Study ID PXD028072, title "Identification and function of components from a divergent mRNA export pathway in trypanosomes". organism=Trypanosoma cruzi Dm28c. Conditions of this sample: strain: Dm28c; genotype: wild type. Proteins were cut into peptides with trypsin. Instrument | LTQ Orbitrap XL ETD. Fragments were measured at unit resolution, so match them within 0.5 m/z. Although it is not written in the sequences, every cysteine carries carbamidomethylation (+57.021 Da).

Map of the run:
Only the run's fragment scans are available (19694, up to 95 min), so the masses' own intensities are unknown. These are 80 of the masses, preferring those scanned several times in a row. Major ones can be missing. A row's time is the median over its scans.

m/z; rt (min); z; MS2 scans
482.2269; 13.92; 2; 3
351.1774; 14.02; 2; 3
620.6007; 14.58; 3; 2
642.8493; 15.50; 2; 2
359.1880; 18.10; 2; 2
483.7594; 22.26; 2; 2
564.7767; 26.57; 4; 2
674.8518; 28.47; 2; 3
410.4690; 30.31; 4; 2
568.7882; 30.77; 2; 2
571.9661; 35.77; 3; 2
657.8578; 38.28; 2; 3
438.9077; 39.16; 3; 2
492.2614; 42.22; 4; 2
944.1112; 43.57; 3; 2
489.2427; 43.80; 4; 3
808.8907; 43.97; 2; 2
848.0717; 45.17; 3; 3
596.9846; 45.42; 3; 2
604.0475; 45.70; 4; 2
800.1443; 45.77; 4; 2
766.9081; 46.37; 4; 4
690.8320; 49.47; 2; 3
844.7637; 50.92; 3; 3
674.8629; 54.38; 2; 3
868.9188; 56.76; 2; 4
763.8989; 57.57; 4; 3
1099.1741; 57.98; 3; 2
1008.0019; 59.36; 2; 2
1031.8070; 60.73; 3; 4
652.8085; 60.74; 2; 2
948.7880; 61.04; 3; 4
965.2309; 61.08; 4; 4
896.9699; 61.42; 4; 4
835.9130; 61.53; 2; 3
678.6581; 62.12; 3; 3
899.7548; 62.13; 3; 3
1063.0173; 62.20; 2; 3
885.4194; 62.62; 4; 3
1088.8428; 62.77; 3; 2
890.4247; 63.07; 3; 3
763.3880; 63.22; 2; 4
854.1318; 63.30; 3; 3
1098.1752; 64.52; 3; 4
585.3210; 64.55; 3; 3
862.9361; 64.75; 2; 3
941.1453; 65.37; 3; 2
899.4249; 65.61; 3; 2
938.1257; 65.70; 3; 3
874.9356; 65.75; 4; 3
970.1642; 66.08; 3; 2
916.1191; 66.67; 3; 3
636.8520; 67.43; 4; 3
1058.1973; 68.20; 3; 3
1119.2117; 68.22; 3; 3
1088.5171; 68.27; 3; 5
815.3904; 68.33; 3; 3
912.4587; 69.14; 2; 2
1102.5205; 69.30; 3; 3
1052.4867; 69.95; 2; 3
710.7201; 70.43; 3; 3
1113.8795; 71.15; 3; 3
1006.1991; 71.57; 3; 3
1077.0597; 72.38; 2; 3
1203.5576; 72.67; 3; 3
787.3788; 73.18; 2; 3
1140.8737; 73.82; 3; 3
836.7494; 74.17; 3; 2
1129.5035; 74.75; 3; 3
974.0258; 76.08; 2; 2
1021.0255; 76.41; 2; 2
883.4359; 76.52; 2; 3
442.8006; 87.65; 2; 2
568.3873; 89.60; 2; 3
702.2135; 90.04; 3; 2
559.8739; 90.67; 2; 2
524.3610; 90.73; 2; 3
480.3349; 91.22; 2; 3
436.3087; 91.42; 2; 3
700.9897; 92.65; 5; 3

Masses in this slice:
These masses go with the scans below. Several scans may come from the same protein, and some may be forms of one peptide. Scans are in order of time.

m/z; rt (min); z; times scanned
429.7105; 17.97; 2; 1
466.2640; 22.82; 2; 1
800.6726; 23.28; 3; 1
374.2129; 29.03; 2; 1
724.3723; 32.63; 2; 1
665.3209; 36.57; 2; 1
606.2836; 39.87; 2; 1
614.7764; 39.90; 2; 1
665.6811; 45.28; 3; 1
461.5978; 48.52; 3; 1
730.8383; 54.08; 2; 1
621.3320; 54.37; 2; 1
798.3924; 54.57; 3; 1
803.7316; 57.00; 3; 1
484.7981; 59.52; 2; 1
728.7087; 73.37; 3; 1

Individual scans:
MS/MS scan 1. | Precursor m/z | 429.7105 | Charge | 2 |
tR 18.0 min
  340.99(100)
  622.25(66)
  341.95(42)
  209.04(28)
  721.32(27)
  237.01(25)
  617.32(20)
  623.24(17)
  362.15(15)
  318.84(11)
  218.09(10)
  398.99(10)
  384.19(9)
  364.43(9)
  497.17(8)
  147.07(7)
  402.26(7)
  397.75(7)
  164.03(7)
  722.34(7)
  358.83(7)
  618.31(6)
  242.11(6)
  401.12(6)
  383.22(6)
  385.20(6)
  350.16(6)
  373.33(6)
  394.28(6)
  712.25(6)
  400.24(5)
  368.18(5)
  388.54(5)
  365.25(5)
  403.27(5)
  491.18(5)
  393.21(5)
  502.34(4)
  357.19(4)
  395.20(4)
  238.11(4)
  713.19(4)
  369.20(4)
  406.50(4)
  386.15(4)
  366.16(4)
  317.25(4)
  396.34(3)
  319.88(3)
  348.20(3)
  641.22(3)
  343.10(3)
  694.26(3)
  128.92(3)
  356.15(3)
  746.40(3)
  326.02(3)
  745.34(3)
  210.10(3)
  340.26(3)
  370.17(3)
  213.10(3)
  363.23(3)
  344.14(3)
Fragment assignments:
147.07,y1
218.09,y2
362.15,y4
491.18,y5
622.25,y6
721.32,y7
237.01,b2
368.18,b3
497.17,b4
641.22,b6
712.25,b7
350.16,b3-H2O
694.26,b7-H2O
209.04,a2
363.23,y4 isotope
722.34,y7 isotope
Best candidate: HVMESGAK (confidence 0.99)
Protein: 40S ribosomal protein S3 (C3747_193g64, A0A2V2X1A2)

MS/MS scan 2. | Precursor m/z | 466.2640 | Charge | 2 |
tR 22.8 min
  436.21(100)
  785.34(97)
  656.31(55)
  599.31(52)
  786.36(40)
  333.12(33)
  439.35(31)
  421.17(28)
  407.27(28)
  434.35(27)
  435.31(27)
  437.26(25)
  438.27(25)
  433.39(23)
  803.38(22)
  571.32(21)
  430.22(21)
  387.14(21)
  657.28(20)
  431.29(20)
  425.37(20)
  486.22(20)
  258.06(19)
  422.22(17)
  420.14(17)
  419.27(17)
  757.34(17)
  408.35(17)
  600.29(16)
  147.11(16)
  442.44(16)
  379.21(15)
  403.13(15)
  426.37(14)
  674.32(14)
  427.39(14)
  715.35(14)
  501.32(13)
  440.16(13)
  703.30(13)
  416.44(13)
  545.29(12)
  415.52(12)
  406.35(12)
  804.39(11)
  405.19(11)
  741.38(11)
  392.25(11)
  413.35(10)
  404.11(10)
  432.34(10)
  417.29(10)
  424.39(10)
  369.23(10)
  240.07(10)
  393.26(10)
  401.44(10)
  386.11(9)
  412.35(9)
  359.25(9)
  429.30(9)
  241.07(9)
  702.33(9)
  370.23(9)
Fragment assignments:
147.11,y1
333.12,y3
545.29,y5
674.32,y6
258.06,b2
387.14,b3
486.22,b4
599.31,b5
656.31,b6
785.34,b7
240.07,b2-H2O
369.23,b3-H2O
359.25,a3
600.29,b5 isotope
786.36,b7 isotope
Best candidate: TREVLGEK (confidence 0.99)
Protein: 40S ribosomal protein S3 (C3747_193g64, A0A2V2X1A2)

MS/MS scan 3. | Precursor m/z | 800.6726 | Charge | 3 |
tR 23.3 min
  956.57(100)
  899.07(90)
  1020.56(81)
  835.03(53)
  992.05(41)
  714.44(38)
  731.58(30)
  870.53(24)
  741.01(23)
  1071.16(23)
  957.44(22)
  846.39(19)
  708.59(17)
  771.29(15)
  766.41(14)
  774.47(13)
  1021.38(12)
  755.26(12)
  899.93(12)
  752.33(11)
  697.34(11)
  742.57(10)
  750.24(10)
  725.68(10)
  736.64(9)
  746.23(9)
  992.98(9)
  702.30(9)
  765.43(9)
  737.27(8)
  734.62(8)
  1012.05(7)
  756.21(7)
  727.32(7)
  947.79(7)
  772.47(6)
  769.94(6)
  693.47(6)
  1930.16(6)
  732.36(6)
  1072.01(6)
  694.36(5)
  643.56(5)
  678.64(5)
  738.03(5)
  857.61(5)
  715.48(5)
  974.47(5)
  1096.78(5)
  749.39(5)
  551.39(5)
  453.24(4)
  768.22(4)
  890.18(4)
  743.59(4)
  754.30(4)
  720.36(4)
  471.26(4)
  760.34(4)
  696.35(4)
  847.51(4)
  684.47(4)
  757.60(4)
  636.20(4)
Fragment assignments:
749.39,y6
846.39,y7
974.47,y8
697.34,y13++
741.01,y14++
835.03,y16++
870.53,y17++
899.07,y18++
956.57,y19++
992.05,y20++
1020.56,y21++
1071.16,y22++
708.59,y22-H2O+++
471.26,b6-H2O
847.51,y7 isotope
Best candidate: DGSTGADGASTSSSSSAKPNEDSER (confidence 0.99)
Protein: Heat shock protein (TCDM_01572, V5DQB4)

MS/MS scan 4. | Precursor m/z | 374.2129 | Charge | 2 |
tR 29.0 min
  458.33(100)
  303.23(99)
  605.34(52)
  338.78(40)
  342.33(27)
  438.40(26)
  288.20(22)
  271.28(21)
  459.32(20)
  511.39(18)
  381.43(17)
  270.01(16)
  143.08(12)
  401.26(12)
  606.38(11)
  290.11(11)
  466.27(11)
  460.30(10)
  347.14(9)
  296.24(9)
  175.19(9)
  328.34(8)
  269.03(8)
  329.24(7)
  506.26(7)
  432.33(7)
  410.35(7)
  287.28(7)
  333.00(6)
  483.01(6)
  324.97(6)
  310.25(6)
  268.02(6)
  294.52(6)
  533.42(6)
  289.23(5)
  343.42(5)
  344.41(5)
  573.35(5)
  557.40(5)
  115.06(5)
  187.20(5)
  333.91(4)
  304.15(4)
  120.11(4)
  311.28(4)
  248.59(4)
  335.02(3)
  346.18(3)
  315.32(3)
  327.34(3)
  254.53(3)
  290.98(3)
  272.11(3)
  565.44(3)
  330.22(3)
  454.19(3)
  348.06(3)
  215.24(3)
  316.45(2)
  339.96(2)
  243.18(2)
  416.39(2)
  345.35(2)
Fragment assignments:
175.19,y1
288.20,y2
401.26,y3
458.33,y4
605.34,y5
303.23,y5++
338.78,y6++
143.08,b2
290.11,b3
347.14,b4
573.35,b6
115.06,a2
459.32,y4 isotope
606.38,y5 isotope
Best candidate: AAM(+15.99)GIIR (confidence 0.99)
Protein: 40S ribosomal protein S3 (C3747_193g64, A0A2V2X1A2)

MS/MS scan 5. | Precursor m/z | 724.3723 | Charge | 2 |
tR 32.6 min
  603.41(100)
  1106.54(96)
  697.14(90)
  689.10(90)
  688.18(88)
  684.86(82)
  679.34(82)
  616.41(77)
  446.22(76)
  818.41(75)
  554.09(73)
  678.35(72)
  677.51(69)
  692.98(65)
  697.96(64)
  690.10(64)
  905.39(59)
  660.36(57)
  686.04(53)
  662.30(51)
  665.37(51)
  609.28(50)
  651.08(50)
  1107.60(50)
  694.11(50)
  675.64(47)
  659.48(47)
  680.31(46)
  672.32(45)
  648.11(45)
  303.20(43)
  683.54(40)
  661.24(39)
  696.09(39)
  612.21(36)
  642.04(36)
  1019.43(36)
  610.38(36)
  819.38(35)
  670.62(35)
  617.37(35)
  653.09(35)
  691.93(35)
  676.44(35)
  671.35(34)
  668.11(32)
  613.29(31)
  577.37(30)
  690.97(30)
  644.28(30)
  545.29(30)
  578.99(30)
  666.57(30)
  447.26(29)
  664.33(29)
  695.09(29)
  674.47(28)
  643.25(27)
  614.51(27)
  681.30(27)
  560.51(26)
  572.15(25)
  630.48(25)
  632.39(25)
Fragment assignments:
303.20,y2
545.29,y4
616.41,y5
818.41,y7
905.39,y8
1019.43,y9
1106.54,y10
603.41,y11++
630.48,b6
617.37,y5 isotope
819.38,y7 isotope
1107.60,y10 isotope
Best candidate: ELVSNSSDALEKR (confidence 0.99)
Protein: Heat shock protein (TCDM_01572, V5DQB4)

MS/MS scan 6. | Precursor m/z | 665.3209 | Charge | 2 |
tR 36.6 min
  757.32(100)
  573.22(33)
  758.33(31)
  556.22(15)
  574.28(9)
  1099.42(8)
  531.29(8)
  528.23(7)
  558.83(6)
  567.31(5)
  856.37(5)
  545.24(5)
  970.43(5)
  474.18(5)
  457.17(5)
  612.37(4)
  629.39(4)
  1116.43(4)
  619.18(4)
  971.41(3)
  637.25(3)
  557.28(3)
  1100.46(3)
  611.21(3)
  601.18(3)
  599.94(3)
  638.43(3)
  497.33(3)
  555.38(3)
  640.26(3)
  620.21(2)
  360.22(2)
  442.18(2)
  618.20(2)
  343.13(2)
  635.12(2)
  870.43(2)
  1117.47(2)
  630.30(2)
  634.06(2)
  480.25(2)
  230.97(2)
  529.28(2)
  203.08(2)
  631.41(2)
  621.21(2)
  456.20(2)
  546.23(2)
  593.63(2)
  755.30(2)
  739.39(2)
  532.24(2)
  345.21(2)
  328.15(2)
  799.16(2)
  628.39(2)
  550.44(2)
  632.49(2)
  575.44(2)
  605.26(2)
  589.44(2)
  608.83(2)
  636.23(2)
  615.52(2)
Fragment assignments:
531.29,y5
757.32,y7
856.37,y8
970.43,y9
1099.42,y10
599.94,y11++
360.22,b3
474.18,b4
573.22,b5
343.13,b3-NH3
457.17,b4-NH3
556.22,b5-NH3
545.24,a5
532.24,y5 isotope
557.28,b5-NH3 isotope
574.28,b5 isotope
758.33,y7 isotope
971.41,y9 isotope
1100.46,y10 isotope
Best candidate: MVENVPEPTADK (confidence 0.99)
Protein: Heat shock protein (TCDM_01572, V5DQB4)

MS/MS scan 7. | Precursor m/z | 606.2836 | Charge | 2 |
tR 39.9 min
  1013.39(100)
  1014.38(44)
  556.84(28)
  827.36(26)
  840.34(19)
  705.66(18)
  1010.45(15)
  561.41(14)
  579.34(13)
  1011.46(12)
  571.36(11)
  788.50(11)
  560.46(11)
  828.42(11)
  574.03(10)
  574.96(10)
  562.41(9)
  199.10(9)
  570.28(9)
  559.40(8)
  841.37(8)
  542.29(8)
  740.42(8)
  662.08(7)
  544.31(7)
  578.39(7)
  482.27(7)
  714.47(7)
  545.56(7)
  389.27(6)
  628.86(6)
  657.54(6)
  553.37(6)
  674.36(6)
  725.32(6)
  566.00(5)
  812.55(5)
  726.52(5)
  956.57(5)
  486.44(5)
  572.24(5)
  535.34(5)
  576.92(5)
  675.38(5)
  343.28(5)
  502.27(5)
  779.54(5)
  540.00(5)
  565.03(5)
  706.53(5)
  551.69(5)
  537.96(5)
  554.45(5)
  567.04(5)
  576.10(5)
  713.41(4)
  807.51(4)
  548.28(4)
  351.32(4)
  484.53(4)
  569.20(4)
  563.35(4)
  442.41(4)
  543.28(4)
Fragment assignments:
351.32,y3
482.27,y4
740.42,y6
827.36,y7
1013.39,y9
556.84,y10++
199.10,b2
828.42,y7 isotope
1014.38,y9 isotope
Best candidate: VVGESEEMGFK (confidence 0.99)
Protein: Heat shock protein (TCDM_01572, V5DQB4)

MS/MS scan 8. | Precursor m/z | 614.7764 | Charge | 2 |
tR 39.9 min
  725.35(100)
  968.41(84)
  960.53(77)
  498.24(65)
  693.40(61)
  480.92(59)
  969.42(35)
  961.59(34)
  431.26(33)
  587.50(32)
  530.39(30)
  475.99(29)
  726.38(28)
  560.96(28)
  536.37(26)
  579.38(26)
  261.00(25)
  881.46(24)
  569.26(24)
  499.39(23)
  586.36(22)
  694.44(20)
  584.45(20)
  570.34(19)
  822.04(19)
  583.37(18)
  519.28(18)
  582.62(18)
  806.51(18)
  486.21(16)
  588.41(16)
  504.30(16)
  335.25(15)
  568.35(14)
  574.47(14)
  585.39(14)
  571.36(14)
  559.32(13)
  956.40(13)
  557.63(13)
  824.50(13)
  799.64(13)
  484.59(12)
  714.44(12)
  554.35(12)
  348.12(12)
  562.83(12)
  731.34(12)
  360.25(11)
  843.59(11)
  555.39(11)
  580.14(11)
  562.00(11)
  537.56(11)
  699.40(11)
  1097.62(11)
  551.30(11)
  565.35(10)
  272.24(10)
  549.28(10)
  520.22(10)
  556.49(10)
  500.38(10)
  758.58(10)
Fragment assignments:
335.25,y2
498.24,y3
725.35,y5
824.50,y6
881.46,y7
968.41,y8
1097.62,y9
549.28,y9++
261.00,b2
348.12,b3
504.30,b5
731.34,b7
486.21,b5-H2O
499.39,y3 isotope
726.38,y5 isotope
969.42,y8 isotope
Best candidate: MESGVNLYCR (confidence 0.99)
Protein: Heat shock protein (TCDM_01572, V5DQB4)

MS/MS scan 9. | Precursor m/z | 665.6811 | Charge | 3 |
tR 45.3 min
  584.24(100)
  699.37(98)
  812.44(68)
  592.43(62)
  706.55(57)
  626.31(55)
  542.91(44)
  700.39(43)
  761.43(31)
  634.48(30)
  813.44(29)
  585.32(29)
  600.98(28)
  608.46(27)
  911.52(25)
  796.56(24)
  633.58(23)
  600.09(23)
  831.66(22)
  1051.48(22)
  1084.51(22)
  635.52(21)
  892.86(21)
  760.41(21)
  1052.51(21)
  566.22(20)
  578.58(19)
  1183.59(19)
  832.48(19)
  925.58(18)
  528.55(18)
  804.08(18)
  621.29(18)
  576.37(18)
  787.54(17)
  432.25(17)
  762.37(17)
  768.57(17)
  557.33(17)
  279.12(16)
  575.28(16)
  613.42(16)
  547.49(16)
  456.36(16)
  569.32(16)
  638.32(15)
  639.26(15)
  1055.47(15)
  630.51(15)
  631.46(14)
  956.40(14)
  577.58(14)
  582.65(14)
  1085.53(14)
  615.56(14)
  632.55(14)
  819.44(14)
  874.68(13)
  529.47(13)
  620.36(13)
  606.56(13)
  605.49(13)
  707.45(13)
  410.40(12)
Fragment assignments:
584.24,y6
699.37,y7
812.44,y8
911.52,y9
456.36,y9++
626.31,b6
1084.51,b10
542.91,b10++
1183.59,b11
592.43,b11++
706.55,b13++
796.56,b15-H2O++
585.32,y6 isotope
700.39,y7 isotope
813.44,y8 isotope
1085.53,b10 isotope
Best candidate: KPADITDEDVVIDPTPAAK (confidence 0.90)
Protein: Heat shock protein (TCDM_01572, V5DQB4)

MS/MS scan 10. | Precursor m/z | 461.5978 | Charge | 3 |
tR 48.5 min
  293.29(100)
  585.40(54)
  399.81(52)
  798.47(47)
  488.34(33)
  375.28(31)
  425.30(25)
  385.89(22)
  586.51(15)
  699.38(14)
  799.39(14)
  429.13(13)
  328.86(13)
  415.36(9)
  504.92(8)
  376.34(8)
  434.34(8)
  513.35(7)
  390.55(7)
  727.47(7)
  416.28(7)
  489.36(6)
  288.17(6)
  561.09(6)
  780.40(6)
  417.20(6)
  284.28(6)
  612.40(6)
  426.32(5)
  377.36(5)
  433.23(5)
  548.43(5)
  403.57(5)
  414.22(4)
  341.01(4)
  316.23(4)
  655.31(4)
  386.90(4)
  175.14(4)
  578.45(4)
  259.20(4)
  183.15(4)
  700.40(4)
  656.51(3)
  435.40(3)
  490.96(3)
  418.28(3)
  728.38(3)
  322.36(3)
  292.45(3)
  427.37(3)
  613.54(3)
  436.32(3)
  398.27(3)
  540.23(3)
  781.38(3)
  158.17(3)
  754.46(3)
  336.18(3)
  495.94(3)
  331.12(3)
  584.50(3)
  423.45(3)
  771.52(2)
Fragment assignments:
175.14,y1
288.17,y2
375.28,y3
488.34,y4
585.40,y5
293.29,y5++
328.86,y6++
771.52,y7
414.22,b3
513.35,b4
612.40,b5
727.47,b6
798.47,b7
399.81,b7++
504.92,b9++
158.17,y1-NH3
699.38,a6
376.34,y3 isotope
489.36,y4 isotope
586.51,y5 isotope
613.54,b5 isotope
728.38,b6 isotope
799.39,b7 isotope
Best candidate: LHYVVDAPLSIR (confidence 0.99)
Protein: Heat shock protein (TCDM_01572, V5DQB4)

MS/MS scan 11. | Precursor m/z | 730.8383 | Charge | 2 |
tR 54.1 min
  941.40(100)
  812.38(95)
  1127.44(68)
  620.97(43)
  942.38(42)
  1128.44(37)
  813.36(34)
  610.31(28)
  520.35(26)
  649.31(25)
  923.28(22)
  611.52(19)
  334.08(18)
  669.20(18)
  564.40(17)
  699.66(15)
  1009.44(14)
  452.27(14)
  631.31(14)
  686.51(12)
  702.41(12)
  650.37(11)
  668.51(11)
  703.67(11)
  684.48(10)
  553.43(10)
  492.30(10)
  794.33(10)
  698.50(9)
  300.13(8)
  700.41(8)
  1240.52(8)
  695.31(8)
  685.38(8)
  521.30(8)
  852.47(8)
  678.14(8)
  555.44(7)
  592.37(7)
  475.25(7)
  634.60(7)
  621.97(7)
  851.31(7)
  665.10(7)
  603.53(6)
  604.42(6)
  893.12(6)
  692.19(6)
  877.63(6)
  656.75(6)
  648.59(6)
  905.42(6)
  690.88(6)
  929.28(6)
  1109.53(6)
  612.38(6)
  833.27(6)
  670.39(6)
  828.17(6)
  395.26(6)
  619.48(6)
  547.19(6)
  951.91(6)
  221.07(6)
Fragment assignments:
395.26,y3
452.27,y4
553.43,y5
610.31,y6
812.38,y8
941.40,y9
1127.44,y10
564.40,y10++
1240.52,y11
620.97,y11++
702.41,y12++
221.07,b2
334.08,b3
520.35,b4
649.31,b5
851.31,b7
1009.44,b9
592.37,y6-H2O
794.33,y8-H2O
1109.53,y10-H2O
631.31,b5-H2O
833.27,b7-H2O
492.30,a4
521.30,b4 isotope
650.37,b5 isotope
813.36,y8 isotope
942.38,y9 isotope
1128.44,y10 isotope
Best candidate: GYLWESDGTGTFK (confidence 0.99)
Protein: Heat shock protein (TCDM_01572, V5DQB4)

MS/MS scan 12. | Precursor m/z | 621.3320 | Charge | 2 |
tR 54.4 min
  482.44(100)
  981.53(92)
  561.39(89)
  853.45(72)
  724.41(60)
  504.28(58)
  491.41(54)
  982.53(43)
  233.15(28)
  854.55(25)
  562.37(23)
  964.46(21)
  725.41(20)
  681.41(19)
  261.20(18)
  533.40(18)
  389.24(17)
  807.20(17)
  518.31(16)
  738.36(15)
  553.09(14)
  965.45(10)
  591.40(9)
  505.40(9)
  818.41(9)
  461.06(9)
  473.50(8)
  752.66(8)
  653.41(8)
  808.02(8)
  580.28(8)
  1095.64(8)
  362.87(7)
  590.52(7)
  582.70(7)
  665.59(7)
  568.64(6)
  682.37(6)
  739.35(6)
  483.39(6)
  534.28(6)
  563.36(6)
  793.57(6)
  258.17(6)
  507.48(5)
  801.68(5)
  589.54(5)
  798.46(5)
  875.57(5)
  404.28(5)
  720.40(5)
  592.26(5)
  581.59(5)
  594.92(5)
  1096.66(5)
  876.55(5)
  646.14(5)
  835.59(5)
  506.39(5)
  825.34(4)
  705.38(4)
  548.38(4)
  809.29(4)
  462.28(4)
Fragment assignments:
504.28,y4
561.39,y5
724.41,y6
362.87,y6++
853.45,y7
981.53,y8
491.41,y8++
261.20,b2
389.24,b3
518.31,b4
681.41,b5
738.36,b6
1095.64,b9
482.44,y8-H2O++
720.40,b6-H2O
818.41,b7-NH3
233.15,a2
964.46,b8-H2O or y8-NH3
505.40,y4 isotope
562.37,y5 isotope
682.37,b5 isotope
725.41,y6 isotope
739.35,b6 isotope
854.55,y7 isotope
1096.66,b9 isotope
Best candidate: FIQEYGPFLK (confidence 0.99)
Protein: Heat shock protein (TCDM_01572, V5DQB4)

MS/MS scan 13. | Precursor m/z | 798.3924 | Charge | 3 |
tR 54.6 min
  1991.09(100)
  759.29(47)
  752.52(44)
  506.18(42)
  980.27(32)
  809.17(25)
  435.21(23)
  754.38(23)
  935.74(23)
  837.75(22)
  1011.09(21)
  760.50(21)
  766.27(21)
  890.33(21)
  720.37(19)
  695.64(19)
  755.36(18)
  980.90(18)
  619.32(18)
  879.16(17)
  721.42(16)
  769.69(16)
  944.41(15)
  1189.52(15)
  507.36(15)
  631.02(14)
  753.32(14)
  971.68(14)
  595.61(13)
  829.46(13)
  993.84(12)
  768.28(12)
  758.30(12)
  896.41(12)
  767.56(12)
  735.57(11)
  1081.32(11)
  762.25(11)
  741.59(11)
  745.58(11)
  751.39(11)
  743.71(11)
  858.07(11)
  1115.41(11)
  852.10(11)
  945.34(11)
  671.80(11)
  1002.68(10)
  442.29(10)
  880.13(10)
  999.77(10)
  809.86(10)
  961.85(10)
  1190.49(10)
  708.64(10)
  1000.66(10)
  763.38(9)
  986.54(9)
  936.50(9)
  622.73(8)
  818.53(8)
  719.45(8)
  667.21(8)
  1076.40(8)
Fragment assignments:
435.21,y5
506.18,y6
619.32,y7
720.37,y8
890.33,y10
1011.09,y20++
1076.40,b10
1189.52,b11
631.02,b12++
695.64,b13++
752.52,b14++
809.17,b15++
837.75,b16++
944.41,b18++
980.27,b19++
986.54,y11-H2O
507.36,y6 isotope
1190.49,b11 isotope
Best candidate: DTGVGMTREELAENLGTIAGSGSK (confidence 0.99)
Protein: Heat shock protein (TCDM_01572, V5DQB4)

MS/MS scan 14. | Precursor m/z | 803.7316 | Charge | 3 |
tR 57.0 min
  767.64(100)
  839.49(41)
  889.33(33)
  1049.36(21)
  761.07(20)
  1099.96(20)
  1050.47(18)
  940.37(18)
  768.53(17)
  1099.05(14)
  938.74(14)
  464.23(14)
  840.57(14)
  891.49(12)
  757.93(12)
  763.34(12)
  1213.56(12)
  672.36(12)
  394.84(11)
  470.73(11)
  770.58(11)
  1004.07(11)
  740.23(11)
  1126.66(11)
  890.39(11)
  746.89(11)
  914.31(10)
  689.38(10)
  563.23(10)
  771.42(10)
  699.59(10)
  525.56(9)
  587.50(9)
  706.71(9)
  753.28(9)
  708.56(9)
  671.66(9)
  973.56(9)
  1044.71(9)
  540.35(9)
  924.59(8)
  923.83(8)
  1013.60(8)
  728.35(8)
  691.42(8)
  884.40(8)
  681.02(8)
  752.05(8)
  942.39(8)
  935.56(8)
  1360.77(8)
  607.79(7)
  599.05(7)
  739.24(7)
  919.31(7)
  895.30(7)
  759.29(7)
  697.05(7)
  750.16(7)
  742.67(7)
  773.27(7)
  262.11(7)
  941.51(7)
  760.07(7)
Fragment assignments:
464.23,y3
563.23,y4
691.42,y5
394.84,y6++
889.33,y7
1049.36,y8
763.34,y12++
935.56,y15++
1099.05,y18++
540.35,b5
884.40,b8
1013.60,b9
1126.66,b10
1213.56,b11
607.79,b11++
1360.77,b12
681.02,b12++
761.07,b13++
923.83,b16++
973.56,b17++
890.39,y7 isotope
Best candidate: IVLDVKDTELSFCTPQVCER (confidence 0.99)
Protein: Heat shock protein (TCDM_01572, V5DQB4)

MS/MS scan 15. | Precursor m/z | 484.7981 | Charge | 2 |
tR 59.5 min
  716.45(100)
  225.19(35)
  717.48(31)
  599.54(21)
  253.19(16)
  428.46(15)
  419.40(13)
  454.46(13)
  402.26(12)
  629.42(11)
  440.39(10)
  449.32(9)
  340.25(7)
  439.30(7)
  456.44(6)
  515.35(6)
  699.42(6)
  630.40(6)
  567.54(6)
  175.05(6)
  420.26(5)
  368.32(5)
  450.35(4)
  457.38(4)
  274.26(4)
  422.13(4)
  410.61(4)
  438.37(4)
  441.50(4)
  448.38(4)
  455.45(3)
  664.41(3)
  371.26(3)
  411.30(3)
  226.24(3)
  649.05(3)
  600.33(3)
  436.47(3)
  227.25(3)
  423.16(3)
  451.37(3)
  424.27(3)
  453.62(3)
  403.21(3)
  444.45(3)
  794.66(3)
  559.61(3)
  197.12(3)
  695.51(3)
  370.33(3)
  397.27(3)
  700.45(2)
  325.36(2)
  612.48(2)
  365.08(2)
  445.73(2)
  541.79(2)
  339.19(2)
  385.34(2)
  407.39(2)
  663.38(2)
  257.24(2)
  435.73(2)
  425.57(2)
Fragment assignments:
175.05,y1
274.26,y2
402.26,y3
515.35,y4
629.42,y5
716.45,y6
253.19,b2
340.25,b3
454.46,b4
695.51,b6
257.24,y2-NH3
699.42,y6-NH3
225.19,a2
403.21,y3 isotope
455.45,b4 isotope
630.40,y5 isotope
700.45,y6-NH3 isotope
717.48,y6 isotope
Best candidate: (+26.02)-LLSNLQVR (confidence 0.85) or anything else (confidence 0.15)
Protein: 40S ribosomal protein S3 (C3747_193g64, A0A2V2X1A2)

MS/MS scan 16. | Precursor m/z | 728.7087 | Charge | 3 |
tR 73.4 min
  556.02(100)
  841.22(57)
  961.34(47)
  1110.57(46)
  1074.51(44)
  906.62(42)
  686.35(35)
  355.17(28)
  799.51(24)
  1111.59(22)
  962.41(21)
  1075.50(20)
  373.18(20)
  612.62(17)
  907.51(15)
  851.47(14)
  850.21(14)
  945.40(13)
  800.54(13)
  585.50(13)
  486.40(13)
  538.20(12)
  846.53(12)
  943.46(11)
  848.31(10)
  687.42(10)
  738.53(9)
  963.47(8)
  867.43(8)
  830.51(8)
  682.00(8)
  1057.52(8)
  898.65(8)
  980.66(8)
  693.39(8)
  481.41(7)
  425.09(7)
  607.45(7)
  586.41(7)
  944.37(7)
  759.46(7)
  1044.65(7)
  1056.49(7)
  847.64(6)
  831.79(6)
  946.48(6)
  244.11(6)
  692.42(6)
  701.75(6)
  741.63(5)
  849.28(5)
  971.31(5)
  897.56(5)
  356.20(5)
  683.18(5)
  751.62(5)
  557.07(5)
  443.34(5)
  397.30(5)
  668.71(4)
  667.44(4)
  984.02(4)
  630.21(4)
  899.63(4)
Fragment assignments:
244.11,y2
373.18,y3
486.40,y4
585.50,y5
686.35,y6
799.51,y7
898.65,y8
1110.57,y10
556.02,y10++
612.62,y11++
848.31,b7
961.34,b8
1074.51,b9
538.20,b9++
693.39,b12++
850.21,b15++
906.62,b16++
355.17,y3-H2O
943.46,b8-H2O
1056.49,b9-H2O
841.22,b15-H2O++
687.42,y6 isotope
849.28,b7 isotope
899.63,y8 isotope
962.41,b8 isotope
1075.50,b9 isotope
1111.59,y10 isotope
Best candidate: SMQNEEEILPDVITVLEPK (confidence 0.99)
Protein: 40S ribosomal protein S3 (C3747_193g64, A0A2V2X1A2)

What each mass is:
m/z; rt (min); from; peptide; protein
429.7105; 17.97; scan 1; HVMESGAK; 40S ribosomal protein S3 (A0A2V2X1A2)
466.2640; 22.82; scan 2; TREVLGEK; 40S ribosomal protein S3 (A0A2V2X1A2)
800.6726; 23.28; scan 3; DGSTGADGASTSSSSSAKPNEDSER; Heat shock protein (V5DQB4)
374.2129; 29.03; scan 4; AAM(+15.99)GIIR; 40S ribosomal protein S3 (A0A2V2X1A2)
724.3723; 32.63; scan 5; ELVSNSSDALEKR; Heat shock protein (V5DQB4)
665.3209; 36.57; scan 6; MVENVPEPTADK; Heat shock protein (V5DQB4)
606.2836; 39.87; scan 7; VVGESEEMGFK; Heat shock protein (V5DQB4)
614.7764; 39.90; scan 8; MESGVNLYCR; Heat shock protein (V5DQB4)
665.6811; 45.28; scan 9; KPADITDEDVVIDPTPAAK; Heat shock protein (V5DQB4)
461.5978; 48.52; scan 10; LHYVVDAPLSIR; Heat shock protein (V5DQB4)
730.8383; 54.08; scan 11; GYLWESDGTGTFK; Heat shock protein (V5DQB4)
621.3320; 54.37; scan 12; FIQEYGPFLK; Heat shock protein (V5DQB4)
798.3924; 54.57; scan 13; DTGVGMTREELAENLGTIAGSGSK; Heat shock protein (V5DQB4)
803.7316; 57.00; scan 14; IVLDVKDTELSFCTPQVCER; Heat shock protein (V5DQB4)
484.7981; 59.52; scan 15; (+26.02)-LLSNLQVR; 40S ribosomal protein S3 (A0A2V2X1A2)
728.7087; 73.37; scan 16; SMQNEEEILPDVITVLEPK; 40S ribosomal protein S3 (A0A2V2X1A2)

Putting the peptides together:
- Scans 1, 2, 4, 15 and 16: 5 peptides of 40S ribosomal protein S3 (C3747_193g64, A0A2V2X1A2). These scans cover residues 54-61, 108-115, 117-131 and 192-210 of its 214 residues.
- Scans 3, 5, 6, 7, 8, 9, 10, 11, 12, 13 and 14: 11 peptides of Heat shock protein (TCDM_01572, V5DQB4). These scans cover residues 65-119, 143-155, 192-215, 265-277, 290-309, 366-377, 395-404, 476-485 and 740-751 of its 751 residues.